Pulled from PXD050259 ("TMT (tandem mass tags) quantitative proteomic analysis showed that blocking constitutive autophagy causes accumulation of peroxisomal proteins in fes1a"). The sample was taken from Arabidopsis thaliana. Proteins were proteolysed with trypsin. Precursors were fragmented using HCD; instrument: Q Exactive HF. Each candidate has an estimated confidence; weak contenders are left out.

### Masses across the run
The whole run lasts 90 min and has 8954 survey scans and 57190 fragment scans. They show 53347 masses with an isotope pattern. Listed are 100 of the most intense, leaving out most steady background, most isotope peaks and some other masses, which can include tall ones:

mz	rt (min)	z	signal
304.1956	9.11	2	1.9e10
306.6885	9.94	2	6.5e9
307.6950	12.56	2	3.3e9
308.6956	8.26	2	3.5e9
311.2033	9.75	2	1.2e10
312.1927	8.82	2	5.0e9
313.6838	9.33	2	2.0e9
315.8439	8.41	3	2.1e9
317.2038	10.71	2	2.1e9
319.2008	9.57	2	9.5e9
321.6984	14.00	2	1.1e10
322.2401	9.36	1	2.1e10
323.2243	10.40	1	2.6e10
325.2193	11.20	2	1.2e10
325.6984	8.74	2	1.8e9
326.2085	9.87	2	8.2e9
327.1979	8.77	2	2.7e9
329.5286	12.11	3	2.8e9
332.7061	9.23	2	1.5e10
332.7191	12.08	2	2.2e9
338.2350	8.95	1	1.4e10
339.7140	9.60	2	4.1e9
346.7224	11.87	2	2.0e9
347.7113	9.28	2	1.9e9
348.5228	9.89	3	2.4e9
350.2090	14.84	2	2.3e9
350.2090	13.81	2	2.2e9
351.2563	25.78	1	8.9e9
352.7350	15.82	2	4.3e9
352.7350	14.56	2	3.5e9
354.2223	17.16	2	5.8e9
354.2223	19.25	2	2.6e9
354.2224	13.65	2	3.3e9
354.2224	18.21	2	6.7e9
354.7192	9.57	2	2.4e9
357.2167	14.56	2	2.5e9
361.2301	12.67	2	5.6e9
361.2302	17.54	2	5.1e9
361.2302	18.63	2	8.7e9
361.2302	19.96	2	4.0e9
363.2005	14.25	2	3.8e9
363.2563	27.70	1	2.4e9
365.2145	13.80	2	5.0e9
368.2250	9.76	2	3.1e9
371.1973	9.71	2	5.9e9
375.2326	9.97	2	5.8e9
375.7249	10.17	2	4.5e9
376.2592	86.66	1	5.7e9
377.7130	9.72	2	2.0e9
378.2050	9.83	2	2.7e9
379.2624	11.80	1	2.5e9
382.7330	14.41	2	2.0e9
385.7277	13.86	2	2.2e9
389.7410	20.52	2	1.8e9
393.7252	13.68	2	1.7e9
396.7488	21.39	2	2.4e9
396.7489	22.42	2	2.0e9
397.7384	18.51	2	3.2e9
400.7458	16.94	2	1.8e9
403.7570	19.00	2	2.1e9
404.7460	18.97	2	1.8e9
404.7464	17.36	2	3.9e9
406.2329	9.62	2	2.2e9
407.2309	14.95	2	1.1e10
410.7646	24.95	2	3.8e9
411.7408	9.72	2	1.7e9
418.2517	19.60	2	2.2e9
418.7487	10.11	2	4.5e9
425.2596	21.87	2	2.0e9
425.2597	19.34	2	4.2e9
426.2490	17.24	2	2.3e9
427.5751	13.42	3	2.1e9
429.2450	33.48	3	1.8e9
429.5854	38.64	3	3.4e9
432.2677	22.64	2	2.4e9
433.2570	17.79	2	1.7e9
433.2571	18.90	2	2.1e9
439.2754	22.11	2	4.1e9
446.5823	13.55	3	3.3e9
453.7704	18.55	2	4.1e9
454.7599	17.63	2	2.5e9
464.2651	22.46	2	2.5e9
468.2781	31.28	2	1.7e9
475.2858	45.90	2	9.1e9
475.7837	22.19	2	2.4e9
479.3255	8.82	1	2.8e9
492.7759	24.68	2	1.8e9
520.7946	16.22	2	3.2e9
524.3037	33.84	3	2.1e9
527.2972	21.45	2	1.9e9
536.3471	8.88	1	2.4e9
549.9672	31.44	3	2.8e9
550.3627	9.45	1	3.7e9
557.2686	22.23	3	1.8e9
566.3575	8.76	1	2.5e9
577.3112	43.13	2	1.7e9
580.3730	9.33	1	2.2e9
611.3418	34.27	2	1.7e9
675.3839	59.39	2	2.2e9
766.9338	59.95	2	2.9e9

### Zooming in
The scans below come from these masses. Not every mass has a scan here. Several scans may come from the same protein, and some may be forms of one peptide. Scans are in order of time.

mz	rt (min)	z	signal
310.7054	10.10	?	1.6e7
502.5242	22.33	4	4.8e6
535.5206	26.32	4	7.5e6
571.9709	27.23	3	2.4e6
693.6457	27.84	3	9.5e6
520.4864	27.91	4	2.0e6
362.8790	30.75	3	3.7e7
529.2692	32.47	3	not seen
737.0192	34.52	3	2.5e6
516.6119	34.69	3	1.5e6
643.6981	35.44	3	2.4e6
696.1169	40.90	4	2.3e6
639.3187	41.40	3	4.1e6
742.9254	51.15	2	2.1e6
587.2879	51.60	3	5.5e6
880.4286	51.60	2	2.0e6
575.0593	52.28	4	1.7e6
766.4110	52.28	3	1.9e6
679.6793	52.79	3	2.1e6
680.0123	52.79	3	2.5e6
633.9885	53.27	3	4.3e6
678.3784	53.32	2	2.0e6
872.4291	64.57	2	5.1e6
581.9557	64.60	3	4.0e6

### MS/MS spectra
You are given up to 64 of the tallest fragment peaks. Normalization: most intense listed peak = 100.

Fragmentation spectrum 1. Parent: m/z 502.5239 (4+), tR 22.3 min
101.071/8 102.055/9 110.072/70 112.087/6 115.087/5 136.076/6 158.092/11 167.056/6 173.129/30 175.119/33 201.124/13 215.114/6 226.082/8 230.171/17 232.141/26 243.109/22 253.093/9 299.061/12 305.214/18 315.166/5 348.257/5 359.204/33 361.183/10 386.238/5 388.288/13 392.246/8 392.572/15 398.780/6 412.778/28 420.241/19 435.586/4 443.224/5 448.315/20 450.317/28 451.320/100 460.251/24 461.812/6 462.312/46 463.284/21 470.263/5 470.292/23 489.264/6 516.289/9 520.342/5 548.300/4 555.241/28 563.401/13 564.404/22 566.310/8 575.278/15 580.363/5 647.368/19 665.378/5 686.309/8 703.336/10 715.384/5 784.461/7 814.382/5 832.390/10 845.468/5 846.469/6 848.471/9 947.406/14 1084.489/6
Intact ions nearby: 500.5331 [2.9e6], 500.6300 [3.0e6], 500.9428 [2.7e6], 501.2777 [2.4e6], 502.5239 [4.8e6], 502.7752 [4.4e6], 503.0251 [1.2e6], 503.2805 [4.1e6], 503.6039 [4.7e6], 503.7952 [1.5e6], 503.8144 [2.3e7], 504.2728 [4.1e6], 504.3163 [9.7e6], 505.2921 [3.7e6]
Fragment ions: {"immonium Q": 101.071, "immonium E": 102.055, "immonium H": 110.072, "immonium R-NH3": 112.087, "y1-NH3": 158.092, "y1": 175.119, "y2-NH3": 215.114, "y2": 232.141, "cleaved tag": 305.214, "y3": 361.183, "b1": 392.246, "b5^3": 392.572, "b2^2": 412.778, "b6^3": 435.586, "y4-NH3": 443.224, "y4": 460.251, "b3^2": 462.312, "y5": 575.278, "y6-NH3": 686.309, "y6": 703.336, "K(+304.21)VHD internal": 784.461, "y8": 947.406}
Sequences that fit:
* (+304.21)-SK(+304.21)VHDEQDVEGR (almost certain, 99%)
From: Major facilitator superfamily protein (MFS1, Q9SW40)

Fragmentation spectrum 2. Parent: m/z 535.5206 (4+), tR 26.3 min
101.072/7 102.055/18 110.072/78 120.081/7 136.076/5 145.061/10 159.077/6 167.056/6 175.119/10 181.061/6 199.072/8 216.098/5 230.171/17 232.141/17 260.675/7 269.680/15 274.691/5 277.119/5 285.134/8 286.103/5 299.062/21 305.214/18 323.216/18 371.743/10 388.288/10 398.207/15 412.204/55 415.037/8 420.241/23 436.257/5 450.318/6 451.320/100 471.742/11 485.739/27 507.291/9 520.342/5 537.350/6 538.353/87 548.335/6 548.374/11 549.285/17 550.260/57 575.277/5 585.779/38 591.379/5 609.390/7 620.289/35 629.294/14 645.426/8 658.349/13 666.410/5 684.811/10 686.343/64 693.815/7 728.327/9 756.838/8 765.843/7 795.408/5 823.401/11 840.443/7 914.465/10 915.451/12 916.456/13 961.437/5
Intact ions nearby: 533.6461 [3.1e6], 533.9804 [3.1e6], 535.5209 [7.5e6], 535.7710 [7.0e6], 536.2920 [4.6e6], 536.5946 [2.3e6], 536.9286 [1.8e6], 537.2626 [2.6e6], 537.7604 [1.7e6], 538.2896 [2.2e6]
Fragment ions: {"immonium E": 102.055, "immonium H": 110.072, "immonium F": 120.081, "SG internal": 145.061, "AS internal": 159.077, "SGA internal": 216.098, "y2-H2O^2": 260.675, "y2^2": 269.680, "FE internal": 277.119, "HF internal": 285.134, "cleaved tag": 305.214, "b4^2": 412.204, "b1": 420.241, "y1": 451.320, "b5^2": 485.739, "y2-H2O": 520.342, "y2": 538.353, "b2": 549.285, "b6^2": 550.260, "b7^2": 585.779, "y3-H2O": 591.379, "y3": 609.390, "b8-H2O^2": 620.289, "b8^2": 629.294, "a3": 658.349, "y4": 666.410, "b9-H2O^2": 684.811, "b3": 686.343, "b9^2": 693.815, "b10-H2O^2": 728.327, "b11-H2O^2": 756.838, "b11^2": 765.843, "a4": 795.408, "b4": 823.401}
Sequences that fit:
* (+304.21)-DEHHFEASESGASK(+304.21) (almost certain, 99%)
From: Eukaryotic translation initiation factor 5A-2 (ELF5A-2, Q93VP3)

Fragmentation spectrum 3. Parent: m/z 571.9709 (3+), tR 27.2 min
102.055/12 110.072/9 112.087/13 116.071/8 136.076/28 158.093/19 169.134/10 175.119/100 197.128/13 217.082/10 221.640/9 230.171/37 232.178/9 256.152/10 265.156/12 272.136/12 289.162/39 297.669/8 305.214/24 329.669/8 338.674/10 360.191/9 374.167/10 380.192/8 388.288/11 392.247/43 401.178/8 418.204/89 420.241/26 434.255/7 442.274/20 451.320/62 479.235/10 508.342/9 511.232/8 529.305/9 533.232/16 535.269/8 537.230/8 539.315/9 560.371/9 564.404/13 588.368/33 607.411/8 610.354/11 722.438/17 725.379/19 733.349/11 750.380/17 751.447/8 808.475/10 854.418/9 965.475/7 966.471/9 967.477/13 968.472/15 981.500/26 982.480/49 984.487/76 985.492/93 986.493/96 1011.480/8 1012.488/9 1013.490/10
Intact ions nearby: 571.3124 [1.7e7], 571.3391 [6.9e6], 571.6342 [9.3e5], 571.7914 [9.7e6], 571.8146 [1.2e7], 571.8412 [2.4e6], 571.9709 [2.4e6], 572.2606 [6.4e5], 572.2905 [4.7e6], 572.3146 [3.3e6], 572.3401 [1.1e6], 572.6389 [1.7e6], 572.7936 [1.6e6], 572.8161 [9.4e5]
Fragment ions: {"immonium E": 102.055, "immonium H": 110.072, "b1^2": 221.640, "b2-H2O^2": 256.152, "b2^2": 265.156, "cleaved tag": 305.214, "b3-H2O^2": 329.669, "b3^2": 338.674, "b4-H2O^2": 380.192, "b1": 442.274, "y1": 451.320, "b6^2": 511.232, "b2": 529.305, "y2": 564.404, "y4": 808.475}
Sequences that fit:
* (+304.21)-HSM(+15.99)TEDEIK(+304.21) (highly likely, 90%)
From: UDP-rhamnose/UDP-galactose transporter 1 (URGT1, Q9SRE4) (or a close relative)

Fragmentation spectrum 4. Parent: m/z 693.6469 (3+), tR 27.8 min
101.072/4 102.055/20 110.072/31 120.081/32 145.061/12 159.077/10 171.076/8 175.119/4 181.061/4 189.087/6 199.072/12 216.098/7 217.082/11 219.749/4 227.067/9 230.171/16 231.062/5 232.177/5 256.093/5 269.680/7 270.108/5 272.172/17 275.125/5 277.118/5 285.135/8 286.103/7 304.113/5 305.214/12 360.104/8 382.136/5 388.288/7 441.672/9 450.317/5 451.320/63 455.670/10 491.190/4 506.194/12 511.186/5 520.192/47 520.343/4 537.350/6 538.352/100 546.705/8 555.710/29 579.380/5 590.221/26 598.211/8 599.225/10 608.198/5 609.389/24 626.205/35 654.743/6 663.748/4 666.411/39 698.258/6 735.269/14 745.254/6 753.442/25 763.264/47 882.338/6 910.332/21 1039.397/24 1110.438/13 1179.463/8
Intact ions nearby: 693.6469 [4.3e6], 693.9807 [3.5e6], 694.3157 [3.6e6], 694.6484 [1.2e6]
Compared with scan 2, this peptide measures about 60.13 Da lighter. The peaks in common include scan 2's y1, y2, y2^2, y3 and y4. Shifted by that mass, divided by the ion's charge: scan 2's b1 to 360.104 (b3 here), b3 to 626.205 (b5 here), b4 to 763.264 (b6 here), b4^2 to 382.136 (b6^2 here), b5^2 to 455.670 (b7^2 here).
Fragment ions: {"a1": 102.055, "immonium H": 110.072, "immonium F": 120.081, "SG internal": 145.061, "AS internal": 159.077, "SGA internal": 216.098, "a2": 217.082, "b2-H2O": 227.067, "DD internal": 231.062, "y2^2": 269.680, "HH internal": 275.125, "FE internal": 277.118, "HF internal": 285.135, "SES-H2O internal": 286.103, "SES internal": 304.113, "cleaved tag": 305.214, "b3": 360.104, "b6^2": 382.136, "y1": 451.320, "b7^2": 455.670, "b8-H2O^2": 511.186, "b8^2": 520.192, "y2-H2O": 520.343, "y2": 538.352, "b9-H2O^2": 546.705, "b9^2": 555.710, "b10-H2O^2": 590.221, "a5": 598.211, "b10^2": 599.225, "b5-H2O": 608.198, "y3": 609.389, "b5": 626.205, "b11-H2O^2": 654.743, "b11^2": 663.748, "y4": 666.411, "b12-H2O^2": 698.258, "a6": 735.269, "b6-H2O": 745.254, "y5": 753.442, "b6": 763.264, "a7": 882.338, "b7": 910.332}
Sequences that fit:
* (+42.01)-SDDEHHFEASESGASK(+304.21) (almost certain, 99%)
From: Eukaryotic translation initiation factor 5A-2 (ELF5A-2, Q93VP3)

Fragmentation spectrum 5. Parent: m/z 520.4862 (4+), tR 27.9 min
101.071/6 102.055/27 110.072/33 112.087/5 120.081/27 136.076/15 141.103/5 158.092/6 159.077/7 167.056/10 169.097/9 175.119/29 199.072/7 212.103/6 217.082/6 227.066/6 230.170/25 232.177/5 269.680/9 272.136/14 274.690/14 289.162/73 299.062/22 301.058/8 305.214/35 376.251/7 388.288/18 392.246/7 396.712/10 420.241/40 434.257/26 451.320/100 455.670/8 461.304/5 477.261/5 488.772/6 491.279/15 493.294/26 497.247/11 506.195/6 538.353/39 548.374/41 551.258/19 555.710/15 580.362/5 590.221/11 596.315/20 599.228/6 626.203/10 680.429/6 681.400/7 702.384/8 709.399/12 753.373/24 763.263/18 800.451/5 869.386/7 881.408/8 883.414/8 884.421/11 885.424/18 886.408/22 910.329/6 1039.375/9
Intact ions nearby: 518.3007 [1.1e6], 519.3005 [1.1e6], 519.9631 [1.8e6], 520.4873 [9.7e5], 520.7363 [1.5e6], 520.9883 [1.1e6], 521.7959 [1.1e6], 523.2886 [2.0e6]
Same neutral mass as scan 4, in a different charge state and at about the same time. Shared peaks include that scan's b6, b7, b7^2, b9^2, b10^2, y1, y2 and y2^2.
Fragment ions: {"a1": 102.055, "immonium H": 110.072, "immonium F": 120.081, "a2": 217.082, "b2-H2O": 227.066, "y2^2": 269.680, "cleaved tag": 305.214, "y1": 451.320, "b7^2": 455.670, "y2": 538.353, "b9^2": 555.710, "b10-H2O^2": 590.221, "b10^2": 599.228, "b5": 626.203, "b6": 763.263, "b7": 910.329, "b8": 1039.375}
Sequences that fit:
* (+42.01)-SDDEHHFEASESGASK(+304.21) (almost certain, 99%)
From: Eukaryotic translation initiation factor 5A-2 (ELF5A-2, Q93VP3)

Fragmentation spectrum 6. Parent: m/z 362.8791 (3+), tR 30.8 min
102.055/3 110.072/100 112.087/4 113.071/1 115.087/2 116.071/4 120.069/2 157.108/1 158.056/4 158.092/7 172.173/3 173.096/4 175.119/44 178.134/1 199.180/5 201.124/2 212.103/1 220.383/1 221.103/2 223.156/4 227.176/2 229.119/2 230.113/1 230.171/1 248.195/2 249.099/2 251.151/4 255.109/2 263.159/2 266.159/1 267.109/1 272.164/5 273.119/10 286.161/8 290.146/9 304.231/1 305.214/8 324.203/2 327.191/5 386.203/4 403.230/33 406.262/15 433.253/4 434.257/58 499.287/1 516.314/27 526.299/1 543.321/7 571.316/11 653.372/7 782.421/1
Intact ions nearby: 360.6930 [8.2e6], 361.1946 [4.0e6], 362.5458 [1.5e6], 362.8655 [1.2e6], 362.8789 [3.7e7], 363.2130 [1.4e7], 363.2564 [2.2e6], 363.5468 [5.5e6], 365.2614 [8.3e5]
Fragment ions: no ion series assigned
Sequences that fit: unknown

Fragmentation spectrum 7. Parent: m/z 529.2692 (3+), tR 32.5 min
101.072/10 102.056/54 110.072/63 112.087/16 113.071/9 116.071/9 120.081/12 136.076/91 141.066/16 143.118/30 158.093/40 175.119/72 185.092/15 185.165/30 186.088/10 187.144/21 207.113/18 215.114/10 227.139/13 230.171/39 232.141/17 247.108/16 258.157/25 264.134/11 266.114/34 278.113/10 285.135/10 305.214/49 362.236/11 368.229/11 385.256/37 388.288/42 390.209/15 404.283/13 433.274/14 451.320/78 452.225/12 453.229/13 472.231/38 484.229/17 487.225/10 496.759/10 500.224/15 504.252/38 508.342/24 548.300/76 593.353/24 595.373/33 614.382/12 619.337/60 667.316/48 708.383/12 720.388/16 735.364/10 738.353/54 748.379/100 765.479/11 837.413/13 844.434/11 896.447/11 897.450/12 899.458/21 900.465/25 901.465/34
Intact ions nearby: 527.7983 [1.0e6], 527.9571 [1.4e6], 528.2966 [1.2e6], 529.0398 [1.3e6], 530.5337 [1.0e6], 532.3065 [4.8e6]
Fragment ions: {"immonium E": 102.056, "immonium R-NH3": 112.087, "immonium Y": 136.076, "y1-NH3": 158.093, "y1": 175.119, "y2-NH3": 215.114, "y2": 232.141, "YN internal": 278.113, "cleaved tag": 305.214, "b1": 362.236, "y4": 390.209, "b2": 433.274, "y5-NH3": 487.225, "y5": 504.252, "b3": 548.300, "b4": 619.337, "y6": 667.316, "a5": 720.388, "y7": 738.353, "b5": 748.379}
Sequences that fit:
* (+304.21)-GADAEVAYNSAGR with an M+1 precursor (almost certain, 99%)
From: Dentin sialophosphoprotein-like protein (T5N23_120, Q9M1S4)

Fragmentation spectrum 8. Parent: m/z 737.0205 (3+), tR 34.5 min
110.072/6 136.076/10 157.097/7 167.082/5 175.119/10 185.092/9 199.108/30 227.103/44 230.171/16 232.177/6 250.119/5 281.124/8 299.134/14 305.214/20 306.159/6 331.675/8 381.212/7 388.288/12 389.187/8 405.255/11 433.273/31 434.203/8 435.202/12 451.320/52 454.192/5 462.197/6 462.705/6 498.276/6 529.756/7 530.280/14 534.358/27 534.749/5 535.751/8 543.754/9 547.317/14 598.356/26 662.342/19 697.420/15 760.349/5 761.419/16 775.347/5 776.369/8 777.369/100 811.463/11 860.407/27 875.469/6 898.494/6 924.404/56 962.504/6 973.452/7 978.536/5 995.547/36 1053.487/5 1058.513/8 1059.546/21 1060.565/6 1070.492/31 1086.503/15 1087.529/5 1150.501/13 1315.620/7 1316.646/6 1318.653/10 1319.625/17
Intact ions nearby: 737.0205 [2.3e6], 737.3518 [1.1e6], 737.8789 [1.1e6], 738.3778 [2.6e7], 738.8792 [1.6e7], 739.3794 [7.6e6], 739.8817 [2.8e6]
Fragment ions: {"immonium Y": 136.076, "PS-CO internal": 157.097, "PS-H2O internal": 167.082, "PS internal": 185.092, "PE-CO internal": 199.108, "PE internal": 227.103, "PSN-H2O internal": 281.124, "PSN internal": 299.134, "cleaved tag": 305.214, "y3^2": 381.212, "b1": 433.273, "y1": 451.320, "PSNY internal": 462.197, "y6-CH4SO^2": 498.276, "y6^2": 530.280, "y2-CH4SO": 534.358, "b2": 547.317, "y2": 598.356, "b3": 662.342, "y3-CH4SO": 697.420, "b4-NH3": 760.349, "y3": 761.419, "b4": 777.369, "y4-CH4SO": 811.463, "b5-CH4SO": 860.407, "y4": 875.469, "y5-CH4SO": 898.494, "b5": 924.404, "y6-CH4SO": 995.547, "y6": 1059.546, "b7-CH4SO": 1086.503, "b7": 1150.501}
Sequences that fit:
* (+304.21)-QNDDM(+15.99)PEPSNYM(+15.99)K(+304.21) (almost certain, 99%)
From: MLP-like protein 328 (MLP328, Q9ZVF3)

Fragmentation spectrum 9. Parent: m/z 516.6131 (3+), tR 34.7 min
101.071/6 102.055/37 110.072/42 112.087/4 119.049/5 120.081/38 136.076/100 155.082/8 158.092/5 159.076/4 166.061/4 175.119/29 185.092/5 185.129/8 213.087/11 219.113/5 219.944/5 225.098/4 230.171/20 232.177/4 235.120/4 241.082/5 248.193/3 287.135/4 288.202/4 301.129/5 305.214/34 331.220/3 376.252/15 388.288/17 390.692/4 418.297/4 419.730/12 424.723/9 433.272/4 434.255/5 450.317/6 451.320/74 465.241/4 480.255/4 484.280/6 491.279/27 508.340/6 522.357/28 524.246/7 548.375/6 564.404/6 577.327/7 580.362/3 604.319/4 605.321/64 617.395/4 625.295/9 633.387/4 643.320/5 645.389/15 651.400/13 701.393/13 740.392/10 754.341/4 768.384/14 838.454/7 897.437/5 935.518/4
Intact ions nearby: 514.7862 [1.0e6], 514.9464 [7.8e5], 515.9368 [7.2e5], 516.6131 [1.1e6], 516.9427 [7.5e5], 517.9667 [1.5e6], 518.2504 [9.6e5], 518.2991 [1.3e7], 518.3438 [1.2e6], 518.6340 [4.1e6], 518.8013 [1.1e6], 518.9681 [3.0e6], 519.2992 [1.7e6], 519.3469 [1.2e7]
Fragment ions: {"immonium E": 102.055, "immonium Y": 136.076, "cleaved tag": 305.214, "b1": 376.252, "y1": 451.320, "b2": 491.279, "y2": 522.357, "a3": 577.327, "b3": 605.321, "y3-H2O": 633.387, "y3": 651.400, "a4": 740.392, "b4": 768.384}
Sequences that fit:
* (+304.21)-ADNYEEAK(+304.21) (almost certain, 98%)
From: Pentatricopeptide repeat-containing protein At4g30825, chloroplastic (At4g30825, O65567)

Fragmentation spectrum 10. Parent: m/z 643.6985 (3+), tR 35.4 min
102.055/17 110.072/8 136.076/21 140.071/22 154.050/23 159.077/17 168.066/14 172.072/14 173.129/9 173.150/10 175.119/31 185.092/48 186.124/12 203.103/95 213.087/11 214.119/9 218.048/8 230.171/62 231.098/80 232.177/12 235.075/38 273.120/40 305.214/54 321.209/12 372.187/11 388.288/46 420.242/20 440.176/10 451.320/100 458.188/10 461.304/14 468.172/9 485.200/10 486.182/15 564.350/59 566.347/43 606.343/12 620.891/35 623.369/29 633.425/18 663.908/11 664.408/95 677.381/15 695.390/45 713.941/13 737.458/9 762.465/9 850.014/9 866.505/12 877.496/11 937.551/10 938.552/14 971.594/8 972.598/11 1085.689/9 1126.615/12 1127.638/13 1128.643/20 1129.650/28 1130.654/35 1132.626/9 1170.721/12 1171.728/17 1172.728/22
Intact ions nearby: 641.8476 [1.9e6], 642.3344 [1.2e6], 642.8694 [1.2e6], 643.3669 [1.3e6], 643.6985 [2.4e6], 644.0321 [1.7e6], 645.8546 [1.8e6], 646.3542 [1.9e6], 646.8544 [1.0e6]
Fragment ions: {"immonium E": 102.055, "TG internal": 159.077, "GN internal": 172.072, "NV-CO internal": 186.124, "a2": 203.103, "b2-H2O": 213.087, "NV internal": 214.119, "b2": 231.098, "TGN internal": 273.120, "cleaved tag": 305.214, "TGNV internal": 372.187, "y1": 451.320, "b5-H2O": 485.200, "b5-NH3": 486.182, "y4^2": 564.350, "y2": 566.347, "y5^2": 620.891, "SLK(+304.21) internal": 633.425, "y6^2": 664.408, "y3-H2O": 677.381, "y3": 695.390, "y7^2": 713.941, "SLK(+304.21)E internal": 762.465}
Sequences that fit:
* TETGNVSLK(+304.21)EDK(+304.21) (almost certain, 99%)
From: Dentin sialophosphoprotein-like protein (T5N23_120, Q9M1S4)

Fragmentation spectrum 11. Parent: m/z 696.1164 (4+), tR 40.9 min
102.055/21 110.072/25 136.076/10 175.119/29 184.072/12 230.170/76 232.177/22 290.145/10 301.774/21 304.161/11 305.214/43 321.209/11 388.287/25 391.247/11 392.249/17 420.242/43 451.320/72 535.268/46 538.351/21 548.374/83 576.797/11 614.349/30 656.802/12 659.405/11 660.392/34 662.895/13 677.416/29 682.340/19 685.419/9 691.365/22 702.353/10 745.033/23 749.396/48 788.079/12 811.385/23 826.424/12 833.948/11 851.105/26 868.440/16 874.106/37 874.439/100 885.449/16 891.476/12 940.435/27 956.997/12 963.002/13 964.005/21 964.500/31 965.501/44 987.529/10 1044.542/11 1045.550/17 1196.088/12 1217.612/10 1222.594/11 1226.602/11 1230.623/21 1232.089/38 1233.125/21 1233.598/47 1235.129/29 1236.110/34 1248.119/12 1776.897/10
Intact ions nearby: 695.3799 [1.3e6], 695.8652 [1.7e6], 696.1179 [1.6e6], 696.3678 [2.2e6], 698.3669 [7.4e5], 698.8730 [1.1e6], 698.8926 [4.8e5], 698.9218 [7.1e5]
Fragment ions: {"immonium E": 102.055, "cleaved tag": 305.214, "a1": 392.249, "b1": 420.242, "y1": 451.320, "b2": 535.268, "y2": 548.374, "y10^3": 614.349, "b8^2": 656.802, "y3-H2O": 659.405, "y3-NH3": 660.392, "y3": 677.416, "b3": 682.340, "precursor-H2O^4": 691.365, "b13^3": 745.033, "y13^3": 749.396, "b4": 811.385, "b5": 940.435}
Sequences that fit:
* (+304.21)-DDFEETRDEK(+304.21)TEEPK(+304.21) with an M+1 precursor (almost certain, 99%)
From: Low-temperature-induced 78 kDa protein (RD29A, Q06738)

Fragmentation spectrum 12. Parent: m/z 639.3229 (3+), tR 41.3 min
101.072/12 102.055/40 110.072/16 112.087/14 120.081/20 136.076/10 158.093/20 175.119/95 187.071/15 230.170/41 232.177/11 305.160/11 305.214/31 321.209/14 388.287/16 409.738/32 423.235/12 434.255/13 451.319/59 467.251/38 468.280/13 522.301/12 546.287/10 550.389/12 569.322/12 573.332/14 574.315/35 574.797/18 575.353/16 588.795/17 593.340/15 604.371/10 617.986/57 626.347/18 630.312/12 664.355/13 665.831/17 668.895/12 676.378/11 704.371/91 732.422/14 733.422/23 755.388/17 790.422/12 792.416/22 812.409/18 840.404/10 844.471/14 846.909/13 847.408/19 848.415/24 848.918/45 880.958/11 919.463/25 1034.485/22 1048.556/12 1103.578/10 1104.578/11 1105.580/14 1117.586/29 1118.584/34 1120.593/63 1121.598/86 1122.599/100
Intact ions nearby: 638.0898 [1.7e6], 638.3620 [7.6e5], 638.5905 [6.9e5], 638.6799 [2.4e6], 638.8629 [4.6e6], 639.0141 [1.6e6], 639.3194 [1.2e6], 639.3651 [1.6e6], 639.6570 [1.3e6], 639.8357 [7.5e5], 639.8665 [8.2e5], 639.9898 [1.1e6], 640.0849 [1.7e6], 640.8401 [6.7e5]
Fragment ions: {"immonium E": 102.055, "immonium R-NH3": 112.087, "immonium F": 120.081, "y1-NH3": 158.093, "y1": 175.119, "y2-NH3": 305.160, "cleaved tag": 305.214, "b4^2": 409.738, "y3": 423.235, "b5^2": 467.251, "y4": 522.301, "b2-NH3": 573.332, "b7^2": 588.795, "y5": 593.340, "precursor-CH4SO^3": 617.986, "y6-CH4SO": 676.378, "y7-CH4SO": 790.422, "y8-CH4SO": 919.463, "y9-CH4SO": 1034.485}
Sequences that fit:
* (+304.21)-REIDDENM(+15.99)AVTFR (almost certain, 98%)
From: MLP-like protein 328 (MLP328, Q9ZVF3)

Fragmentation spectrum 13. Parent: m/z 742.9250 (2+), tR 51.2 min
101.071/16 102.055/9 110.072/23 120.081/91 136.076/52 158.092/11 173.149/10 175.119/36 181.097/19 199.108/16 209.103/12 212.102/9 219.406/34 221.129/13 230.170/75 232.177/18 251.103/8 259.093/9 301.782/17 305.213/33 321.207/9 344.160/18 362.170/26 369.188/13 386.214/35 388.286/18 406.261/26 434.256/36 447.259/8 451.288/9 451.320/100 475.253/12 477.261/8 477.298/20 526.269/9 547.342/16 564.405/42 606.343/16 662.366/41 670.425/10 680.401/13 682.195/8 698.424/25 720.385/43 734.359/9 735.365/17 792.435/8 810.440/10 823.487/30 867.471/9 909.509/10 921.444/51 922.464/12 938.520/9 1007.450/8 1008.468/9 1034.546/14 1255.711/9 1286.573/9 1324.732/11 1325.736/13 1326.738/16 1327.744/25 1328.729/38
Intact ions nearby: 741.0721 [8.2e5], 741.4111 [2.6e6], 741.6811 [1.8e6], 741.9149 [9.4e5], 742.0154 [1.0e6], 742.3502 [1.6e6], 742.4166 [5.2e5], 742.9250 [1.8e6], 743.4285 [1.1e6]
Fragment ions: {"immonium E": 102.055, "cleaved tag": 305.213, "a1": 406.261, "b1": 434.256, "y1": 451.320, "b2": 547.342, "y2": 564.405, "b3": 662.366, "y5": 823.487, "b6": 921.444, "y6": 938.520, "b7": 1034.546}
Sequences that fit:
* (+304.21)-ELDSGDLK(+304.21) (about even, 60%)
From: Protein ACTIVITY OF BC1 COMPLEX KINASE 7, chloroplastic (ABC1K7, B9DGY1), if the peptide is right

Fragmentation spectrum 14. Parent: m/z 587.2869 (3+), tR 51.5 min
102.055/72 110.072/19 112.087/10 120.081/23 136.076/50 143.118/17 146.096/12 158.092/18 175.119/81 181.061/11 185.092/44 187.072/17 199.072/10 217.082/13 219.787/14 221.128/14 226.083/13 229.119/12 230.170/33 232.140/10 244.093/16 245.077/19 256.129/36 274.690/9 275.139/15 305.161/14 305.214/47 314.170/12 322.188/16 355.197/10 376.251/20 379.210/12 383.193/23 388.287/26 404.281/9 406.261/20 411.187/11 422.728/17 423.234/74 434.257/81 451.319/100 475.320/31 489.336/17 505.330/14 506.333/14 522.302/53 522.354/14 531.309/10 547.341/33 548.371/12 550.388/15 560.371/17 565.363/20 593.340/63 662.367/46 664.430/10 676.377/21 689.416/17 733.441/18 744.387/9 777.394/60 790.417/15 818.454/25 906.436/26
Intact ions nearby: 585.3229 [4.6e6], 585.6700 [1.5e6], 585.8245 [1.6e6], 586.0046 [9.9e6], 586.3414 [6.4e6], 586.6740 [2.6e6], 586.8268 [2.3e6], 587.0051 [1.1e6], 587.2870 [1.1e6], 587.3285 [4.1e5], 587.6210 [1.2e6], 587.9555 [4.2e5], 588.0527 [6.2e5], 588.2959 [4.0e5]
Against scan 12, the neutral mass is about 156.11 Da lighter. Shared peaks include scan 12's y1, y3, y4 and y5.
Fragment ions: {"immonium E": 102.055, "immonium R-NH3": 112.087, "immonium F": 120.081, "y1-NH3": 158.092, "y1": 175.119, "y2-NH3": 305.161, "cleaved tag": 305.214, "y2": 322.188, "a1": 406.261, "y3": 423.234, "b1": 434.257, "y4": 522.302, "b2": 547.341, "y5": 593.340, "b3": 662.367, "y6-CH4SO": 676.377, "b4": 777.394, "y7-CH4SO": 790.417, "b5": 906.436}
Sequences that fit:
* (+304.21)-EIDDENM(+15.99)AVTFR (almost certain, 99%)
From: MLP-like protein 328 (MLP328, Q9ZVF3)

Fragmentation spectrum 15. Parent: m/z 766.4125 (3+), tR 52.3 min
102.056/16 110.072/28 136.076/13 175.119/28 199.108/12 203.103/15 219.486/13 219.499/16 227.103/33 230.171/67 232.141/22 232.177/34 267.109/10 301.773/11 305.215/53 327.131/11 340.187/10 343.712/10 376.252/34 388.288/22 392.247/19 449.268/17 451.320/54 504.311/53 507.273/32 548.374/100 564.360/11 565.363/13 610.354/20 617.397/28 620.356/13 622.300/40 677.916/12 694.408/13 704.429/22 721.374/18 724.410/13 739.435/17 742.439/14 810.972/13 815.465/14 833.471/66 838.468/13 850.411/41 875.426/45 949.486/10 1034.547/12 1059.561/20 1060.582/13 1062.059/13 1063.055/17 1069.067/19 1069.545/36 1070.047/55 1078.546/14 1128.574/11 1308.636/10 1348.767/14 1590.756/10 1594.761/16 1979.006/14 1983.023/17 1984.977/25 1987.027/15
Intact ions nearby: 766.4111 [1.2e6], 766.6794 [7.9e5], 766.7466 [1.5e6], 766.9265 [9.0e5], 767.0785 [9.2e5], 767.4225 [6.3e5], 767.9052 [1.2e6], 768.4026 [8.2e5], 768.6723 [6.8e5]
Fragment ions: {"immonium E": 102.056, "cleaved tag": 305.215, "b1": 392.247, "y1": 451.320, "b2": 507.273, "y2": 548.374, "y8^2": 610.354, "b3": 622.300, "b4": 721.374, "y10^2": 724.410, "y12^2": 838.468, "b5": 850.411, "b13^2": 875.426, "b6": 949.486, "b9": 1308.636}
Sequences that fit:
* (+304.21)-SDDVEVETELGRDPK(+304.21) (almost certain, 99%)
From: Low-temperature-induced 78 kDa protein (RD29A, Q06738)
Likely co-fragmented peptide: (+304.21)-AQISEPELAAEHEEVK(+304.21)ENK(+304.21), charge 4, m/z 766.67; its peaks: b2 504.311, y2 565.363, b3 617.397, y3 694.408, b4 704.429, b5 833.471, b7 1059.561

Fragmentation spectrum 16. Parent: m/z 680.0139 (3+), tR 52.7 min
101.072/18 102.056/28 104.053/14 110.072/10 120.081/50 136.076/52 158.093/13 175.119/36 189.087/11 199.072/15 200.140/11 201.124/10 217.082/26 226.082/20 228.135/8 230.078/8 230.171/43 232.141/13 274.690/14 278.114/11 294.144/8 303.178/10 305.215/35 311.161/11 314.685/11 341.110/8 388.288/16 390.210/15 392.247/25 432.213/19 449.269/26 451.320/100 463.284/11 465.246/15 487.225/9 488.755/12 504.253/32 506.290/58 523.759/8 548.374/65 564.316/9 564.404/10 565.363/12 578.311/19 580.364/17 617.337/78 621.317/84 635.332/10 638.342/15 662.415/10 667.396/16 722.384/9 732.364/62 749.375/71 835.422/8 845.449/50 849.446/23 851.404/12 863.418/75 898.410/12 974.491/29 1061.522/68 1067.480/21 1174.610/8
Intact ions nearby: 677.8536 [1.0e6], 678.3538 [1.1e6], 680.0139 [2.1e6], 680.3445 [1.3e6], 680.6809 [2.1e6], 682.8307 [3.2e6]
Fragment ions: {"immonium Q": 101.072, "immonium E": 102.056, "y1-NH3": 158.093, "y1": 175.119, "SE-CO internal": 189.087, "SE-H2O internal": 199.072, "NL-CO internal": 200.140, "LS internal": 201.124, "SE internal": 217.082, "NL internal": 228.135, "GGD internal": 230.078, "y2": 232.141, "y3": 303.178, "cleaved tag": 305.215, "y4": 390.210, "b1": 392.247, "b2": 449.269, "y5-NH3": 487.225, "y5": 504.253, "b3": 506.290, "y6": 617.337, "b4": 621.317, "y7": 732.364, "b5": 749.375, "a6": 835.422, "y8": 845.449, "b6": 863.418, "y9": 974.491, "y10": 1061.522, "y11": 1174.610}
Sequences that fit:
* (+304.21)-SGGDQNLSELDINSAGR with an M+1 precursor (almost certain, 99%)
From: Peroxidase 14 (PER14, Q9SI17) (or a close relative)

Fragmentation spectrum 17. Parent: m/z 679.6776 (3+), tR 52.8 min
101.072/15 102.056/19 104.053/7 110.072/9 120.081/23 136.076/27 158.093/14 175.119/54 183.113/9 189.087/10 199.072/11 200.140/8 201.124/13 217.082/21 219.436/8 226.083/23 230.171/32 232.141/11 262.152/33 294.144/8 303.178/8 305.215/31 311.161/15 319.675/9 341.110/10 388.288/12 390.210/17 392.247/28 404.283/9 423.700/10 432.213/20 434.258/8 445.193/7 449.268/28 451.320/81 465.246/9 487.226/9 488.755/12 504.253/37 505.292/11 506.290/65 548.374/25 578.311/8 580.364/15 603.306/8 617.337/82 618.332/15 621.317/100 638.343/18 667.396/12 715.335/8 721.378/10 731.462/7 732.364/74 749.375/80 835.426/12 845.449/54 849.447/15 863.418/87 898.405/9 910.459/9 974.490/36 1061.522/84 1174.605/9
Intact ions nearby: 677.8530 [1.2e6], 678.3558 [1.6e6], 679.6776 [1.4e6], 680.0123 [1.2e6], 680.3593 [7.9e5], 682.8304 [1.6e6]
Fragment ions: {"immonium Q": 101.072, "immonium E": 102.056, "y1-NH3": 158.093, "y1": 175.119, "LS-H2O internal": 183.113, "SE-CO internal": 189.087, "SE-H2O internal": 199.072, "LS internal": 201.124, "SE internal": 217.082, "y2": 232.141, "y3": 303.178, "cleaved tag": 305.215, "y4": 390.210, "b1": 392.247, "SELD internal": 445.193, "b2": 449.268, "y5-NH3": 487.226, "y5": 504.253, "b3": 506.290, "b4-H2O": 603.306, "y6": 617.337, "b4": 621.317, "y7-NH3": 715.335, "a5": 721.378, "y7": 732.364, "b5": 749.375, "a6": 835.426, "y8": 845.449, "b6": 863.418, "y9": 974.490, "y10": 1061.522, "y11": 1174.605}
Sequences that fit:
* (+304.21)-SGGDQNLSELDINSAGR (almost certain, 99%)
From: Peroxidase 14 (PER14, Q9SI17) (or a close relative)

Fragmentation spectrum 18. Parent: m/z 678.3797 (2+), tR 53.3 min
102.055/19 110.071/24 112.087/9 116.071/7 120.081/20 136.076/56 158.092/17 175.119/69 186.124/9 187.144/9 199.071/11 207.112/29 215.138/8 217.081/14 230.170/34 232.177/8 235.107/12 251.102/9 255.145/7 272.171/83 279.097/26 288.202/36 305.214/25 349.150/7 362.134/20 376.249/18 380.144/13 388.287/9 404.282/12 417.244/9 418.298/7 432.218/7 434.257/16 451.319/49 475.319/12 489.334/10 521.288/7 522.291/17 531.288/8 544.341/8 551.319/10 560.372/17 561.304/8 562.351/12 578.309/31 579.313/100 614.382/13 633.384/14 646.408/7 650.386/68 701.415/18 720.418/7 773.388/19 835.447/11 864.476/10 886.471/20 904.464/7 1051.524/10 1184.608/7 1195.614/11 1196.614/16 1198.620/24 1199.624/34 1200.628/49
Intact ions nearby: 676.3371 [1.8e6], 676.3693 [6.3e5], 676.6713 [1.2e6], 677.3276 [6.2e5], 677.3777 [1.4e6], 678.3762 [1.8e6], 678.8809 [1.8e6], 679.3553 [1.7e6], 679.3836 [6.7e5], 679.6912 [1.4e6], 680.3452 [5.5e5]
Fragment ions: {"immonium E": 102.055, "immonium R-NH3": 112.087, "immonium Y": 136.076, "y1-NH3": 158.092, "y1": 175.119, "y2": 288.202, "cleaved tag": 305.214, "b1": 376.249, "y3": 417.244, "b2": 489.334, "b3": 560.372}
Sequences that fit:
* (+304.21)-AIAYSEELR (almost certain, 99%)
From: Probable carboxylesterase 11 (CXE11, Q9LK21) (or a close relative)

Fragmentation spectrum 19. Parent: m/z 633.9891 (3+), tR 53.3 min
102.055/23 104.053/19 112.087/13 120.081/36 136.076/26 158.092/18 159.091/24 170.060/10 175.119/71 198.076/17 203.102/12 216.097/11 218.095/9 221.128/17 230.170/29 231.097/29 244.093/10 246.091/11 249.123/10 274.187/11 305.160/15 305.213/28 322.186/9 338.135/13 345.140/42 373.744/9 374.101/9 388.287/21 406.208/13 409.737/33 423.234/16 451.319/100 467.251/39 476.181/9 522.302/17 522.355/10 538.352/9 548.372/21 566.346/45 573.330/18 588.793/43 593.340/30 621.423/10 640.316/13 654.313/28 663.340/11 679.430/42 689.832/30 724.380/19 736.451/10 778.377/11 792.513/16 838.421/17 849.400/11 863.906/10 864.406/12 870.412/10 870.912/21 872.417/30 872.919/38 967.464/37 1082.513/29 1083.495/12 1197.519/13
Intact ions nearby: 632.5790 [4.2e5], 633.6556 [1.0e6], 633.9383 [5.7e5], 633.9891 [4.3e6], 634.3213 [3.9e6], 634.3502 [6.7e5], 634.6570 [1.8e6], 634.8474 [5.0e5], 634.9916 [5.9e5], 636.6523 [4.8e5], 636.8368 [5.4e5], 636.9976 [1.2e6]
Against scan 12, the neutral mass is about 16.00 Da lighter. Shared peaks include that scan's b4^2, b5^2, b7^2, y1, y3, y4 and y5.
Fragment ions: {"immonium E": 102.055, "immonium M": 104.053, "immonium R-NH3": 112.087, "immonium F": 120.081, "y1-NH3": 158.092, "y1": 175.119, "y2-NH3": 305.160, "cleaved tag": 305.213, "y2": 322.186, "y3-NH3": 406.208, "b4^2": 409.737, "y3": 423.234, "b5^2": 467.251, "y4": 522.302, "b2-NH3": 573.330, "b7^2": 588.793, "y5": 593.340, "b8^2": 654.313, "b9^2": 689.832, "y6": 724.380, "y7": 838.421, "y8": 967.464, "y10": 1197.519}
Sequences that fit:
* (+304.21)-REIDDENMAVTFR (almost certain, 99%)
From: MLP-like protein 328 (MLP328, Q9ZVF3)

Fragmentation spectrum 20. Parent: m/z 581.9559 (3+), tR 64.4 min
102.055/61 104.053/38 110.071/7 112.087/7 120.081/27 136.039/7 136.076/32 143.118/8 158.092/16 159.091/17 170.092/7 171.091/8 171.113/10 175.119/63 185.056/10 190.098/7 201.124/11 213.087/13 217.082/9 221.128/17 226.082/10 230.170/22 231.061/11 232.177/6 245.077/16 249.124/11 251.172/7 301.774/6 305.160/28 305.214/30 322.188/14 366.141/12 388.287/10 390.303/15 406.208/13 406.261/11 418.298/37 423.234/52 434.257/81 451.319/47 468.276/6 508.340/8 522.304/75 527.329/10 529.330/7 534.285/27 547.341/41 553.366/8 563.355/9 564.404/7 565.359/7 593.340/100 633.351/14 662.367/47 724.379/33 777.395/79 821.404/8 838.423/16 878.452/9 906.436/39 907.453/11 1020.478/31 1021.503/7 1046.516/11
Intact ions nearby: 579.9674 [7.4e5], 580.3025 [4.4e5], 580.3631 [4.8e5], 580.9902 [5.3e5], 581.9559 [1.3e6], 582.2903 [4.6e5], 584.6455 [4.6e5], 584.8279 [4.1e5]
Compared with scan 14, the neutral mass is about 15.99 Da lighter. The peaks in common include that scan's b3, b4, b5, y1, y2, y3, y4 and y5.
Fragment ions: {"immonium E": 102.055, "immonium M": 104.053, "immonium R-NH3": 112.087, "immonium F": 120.081, "AV-CO internal": 143.118, "y1-NH3": 158.092, "AV internal": 171.113, "y1": 175.119, "VT internal": 201.124, "DE-CO internal": 217.082, "TF-CO internal": 221.128, "DD internal": 231.061, "DE internal": 245.077, "TF internal": 249.124, "y2-NH3": 305.160, "cleaved tag": 305.214, "y2": 322.188, "y3-NH3": 406.208, "a1": 406.261, "y3": 423.234, "b1": 434.257, "y4": 522.304, "b2-H2O": 529.330, "b2": 547.341, "y5": 593.340, "b3": 662.367, "y6": 724.379, "b4": 777.395, "y7-NH3": 821.404, "y7": 838.423, "b5": 906.436, "b6": 1020.478}
Sequences that fit:
* (+304.21)-EIDDENMAVTFR (almost certain, 99%)
From: MLP-like protein 328 (MLP328, Q9ZVF3)

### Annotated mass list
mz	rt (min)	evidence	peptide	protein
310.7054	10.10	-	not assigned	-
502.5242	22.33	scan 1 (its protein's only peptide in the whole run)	(+304.21)-SK(+304.21)VHDEQDVEGR	MFS1 (rests on one peptide)
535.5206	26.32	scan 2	(+304.21)-DEHHFEASESGASK(+304.21)	ELF5A-2
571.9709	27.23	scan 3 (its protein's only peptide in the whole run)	(+304.21)-HSM(+15.99)TEDEIK(+304.21)	URGT1 (or a close relative) (rests on one peptide)
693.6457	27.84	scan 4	(+42.01)-SDDEHHFEASESGASK(+304.21)	ELF5A-2
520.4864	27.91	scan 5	(+42.01)-SDDEHHFEASESGASK(+304.21)	ELF5A-2
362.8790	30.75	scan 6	not assigned	-
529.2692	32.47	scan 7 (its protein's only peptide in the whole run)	(+304.21)-GADAEVAYNSAGR with an M+1 precursor	Dentin sialophosphoprotein-like protein (Q9M1S4) (rests on one peptide)
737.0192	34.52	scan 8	(+304.21)-QNDDM(+15.99)PEPSNYM(+15.99)K(+304.21)	MLP328
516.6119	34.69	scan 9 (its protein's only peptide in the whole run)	(+304.21)-ADNYEEAK(+304.21)	At4g30825 (rests on one peptide)
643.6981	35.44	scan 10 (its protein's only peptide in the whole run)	TETGNVSLK(+304.21)EDK(+304.21)	Dentin sialophosphoprotein-like protein (Q9M1S4) (rests on one peptide)
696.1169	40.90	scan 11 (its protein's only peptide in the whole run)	(+304.21)-DDFEETRDEK(+304.21)TEEPK(+304.21) with an M+1 precursor	RD29A (rests on one peptide)
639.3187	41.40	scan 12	(+304.21)-REIDDENM(+15.99)AVTFR	MLP328
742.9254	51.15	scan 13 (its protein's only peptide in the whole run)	(+304.21)-ELDSGDLK(+304.21) (uncertain)	ABC1K7, if the peptide is right (rests on one peptide)
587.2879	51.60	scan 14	(+304.21)-EIDDENM(+15.99)AVTFR	MLP328
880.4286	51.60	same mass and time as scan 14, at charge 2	(+304.21)-EIDDENM(+15.99)AVTFR	MLP328
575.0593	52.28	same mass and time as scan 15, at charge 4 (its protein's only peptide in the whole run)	(+304.21)-SDDVEVETELGRDPK(+304.21)	RD29A (rests on one peptide)
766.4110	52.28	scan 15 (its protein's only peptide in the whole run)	(+304.21)-SDDVEVETELGRDPK(+304.21)	RD29A (rests on one peptide)
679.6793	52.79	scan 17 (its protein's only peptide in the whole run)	(+304.21)-SGGDQNLSELDINSAGR	PER14 (or a close relative) (rests on one peptide)
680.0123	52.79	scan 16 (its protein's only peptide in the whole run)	(+304.21)-SGGDQNLSELDINSAGR with an M+1 precursor	PER14 (or a close relative) (rests on one peptide)
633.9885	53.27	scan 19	(+304.21)-REIDDENMAVTFR	MLP328
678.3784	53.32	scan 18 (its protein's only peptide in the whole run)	(+304.21)-AIAYSEELR	CXE11 (or a close relative) (rests on one peptide)
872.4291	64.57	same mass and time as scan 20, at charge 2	(+304.21)-EIDDENMAVTFR	MLP328
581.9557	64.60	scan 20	(+304.21)-EIDDENMAVTFR	MLP328

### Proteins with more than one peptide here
- Scans 2, 4 and 5: 2 peptides of Eukaryotic translation initiation factor 5A-2 (ELF5A-2, Q93VP3). These scans cover residues 2-17 of its 159 residues.
- Scans 7 and 10: 2 peptides of Dentin sialophosphoprotein-like protein (T5N23_120, Q9M1S4). These scans cover residues 360-371 and 739-751 of its 792 residues.
- Scans 8, 12, 14, 19 and 20: 3 peptides of MLP-like protein 328 (MLP328, Q9ZVF3). These scans cover residues 73-85 and 123-135 of its 151 residues.
- Scans 11 and 15: 2 peptides of Low-temperature-induced 78 kDa protein (RD29A, Q06738). These scans cover residues 449-463 and 488-502 of its 710 residues.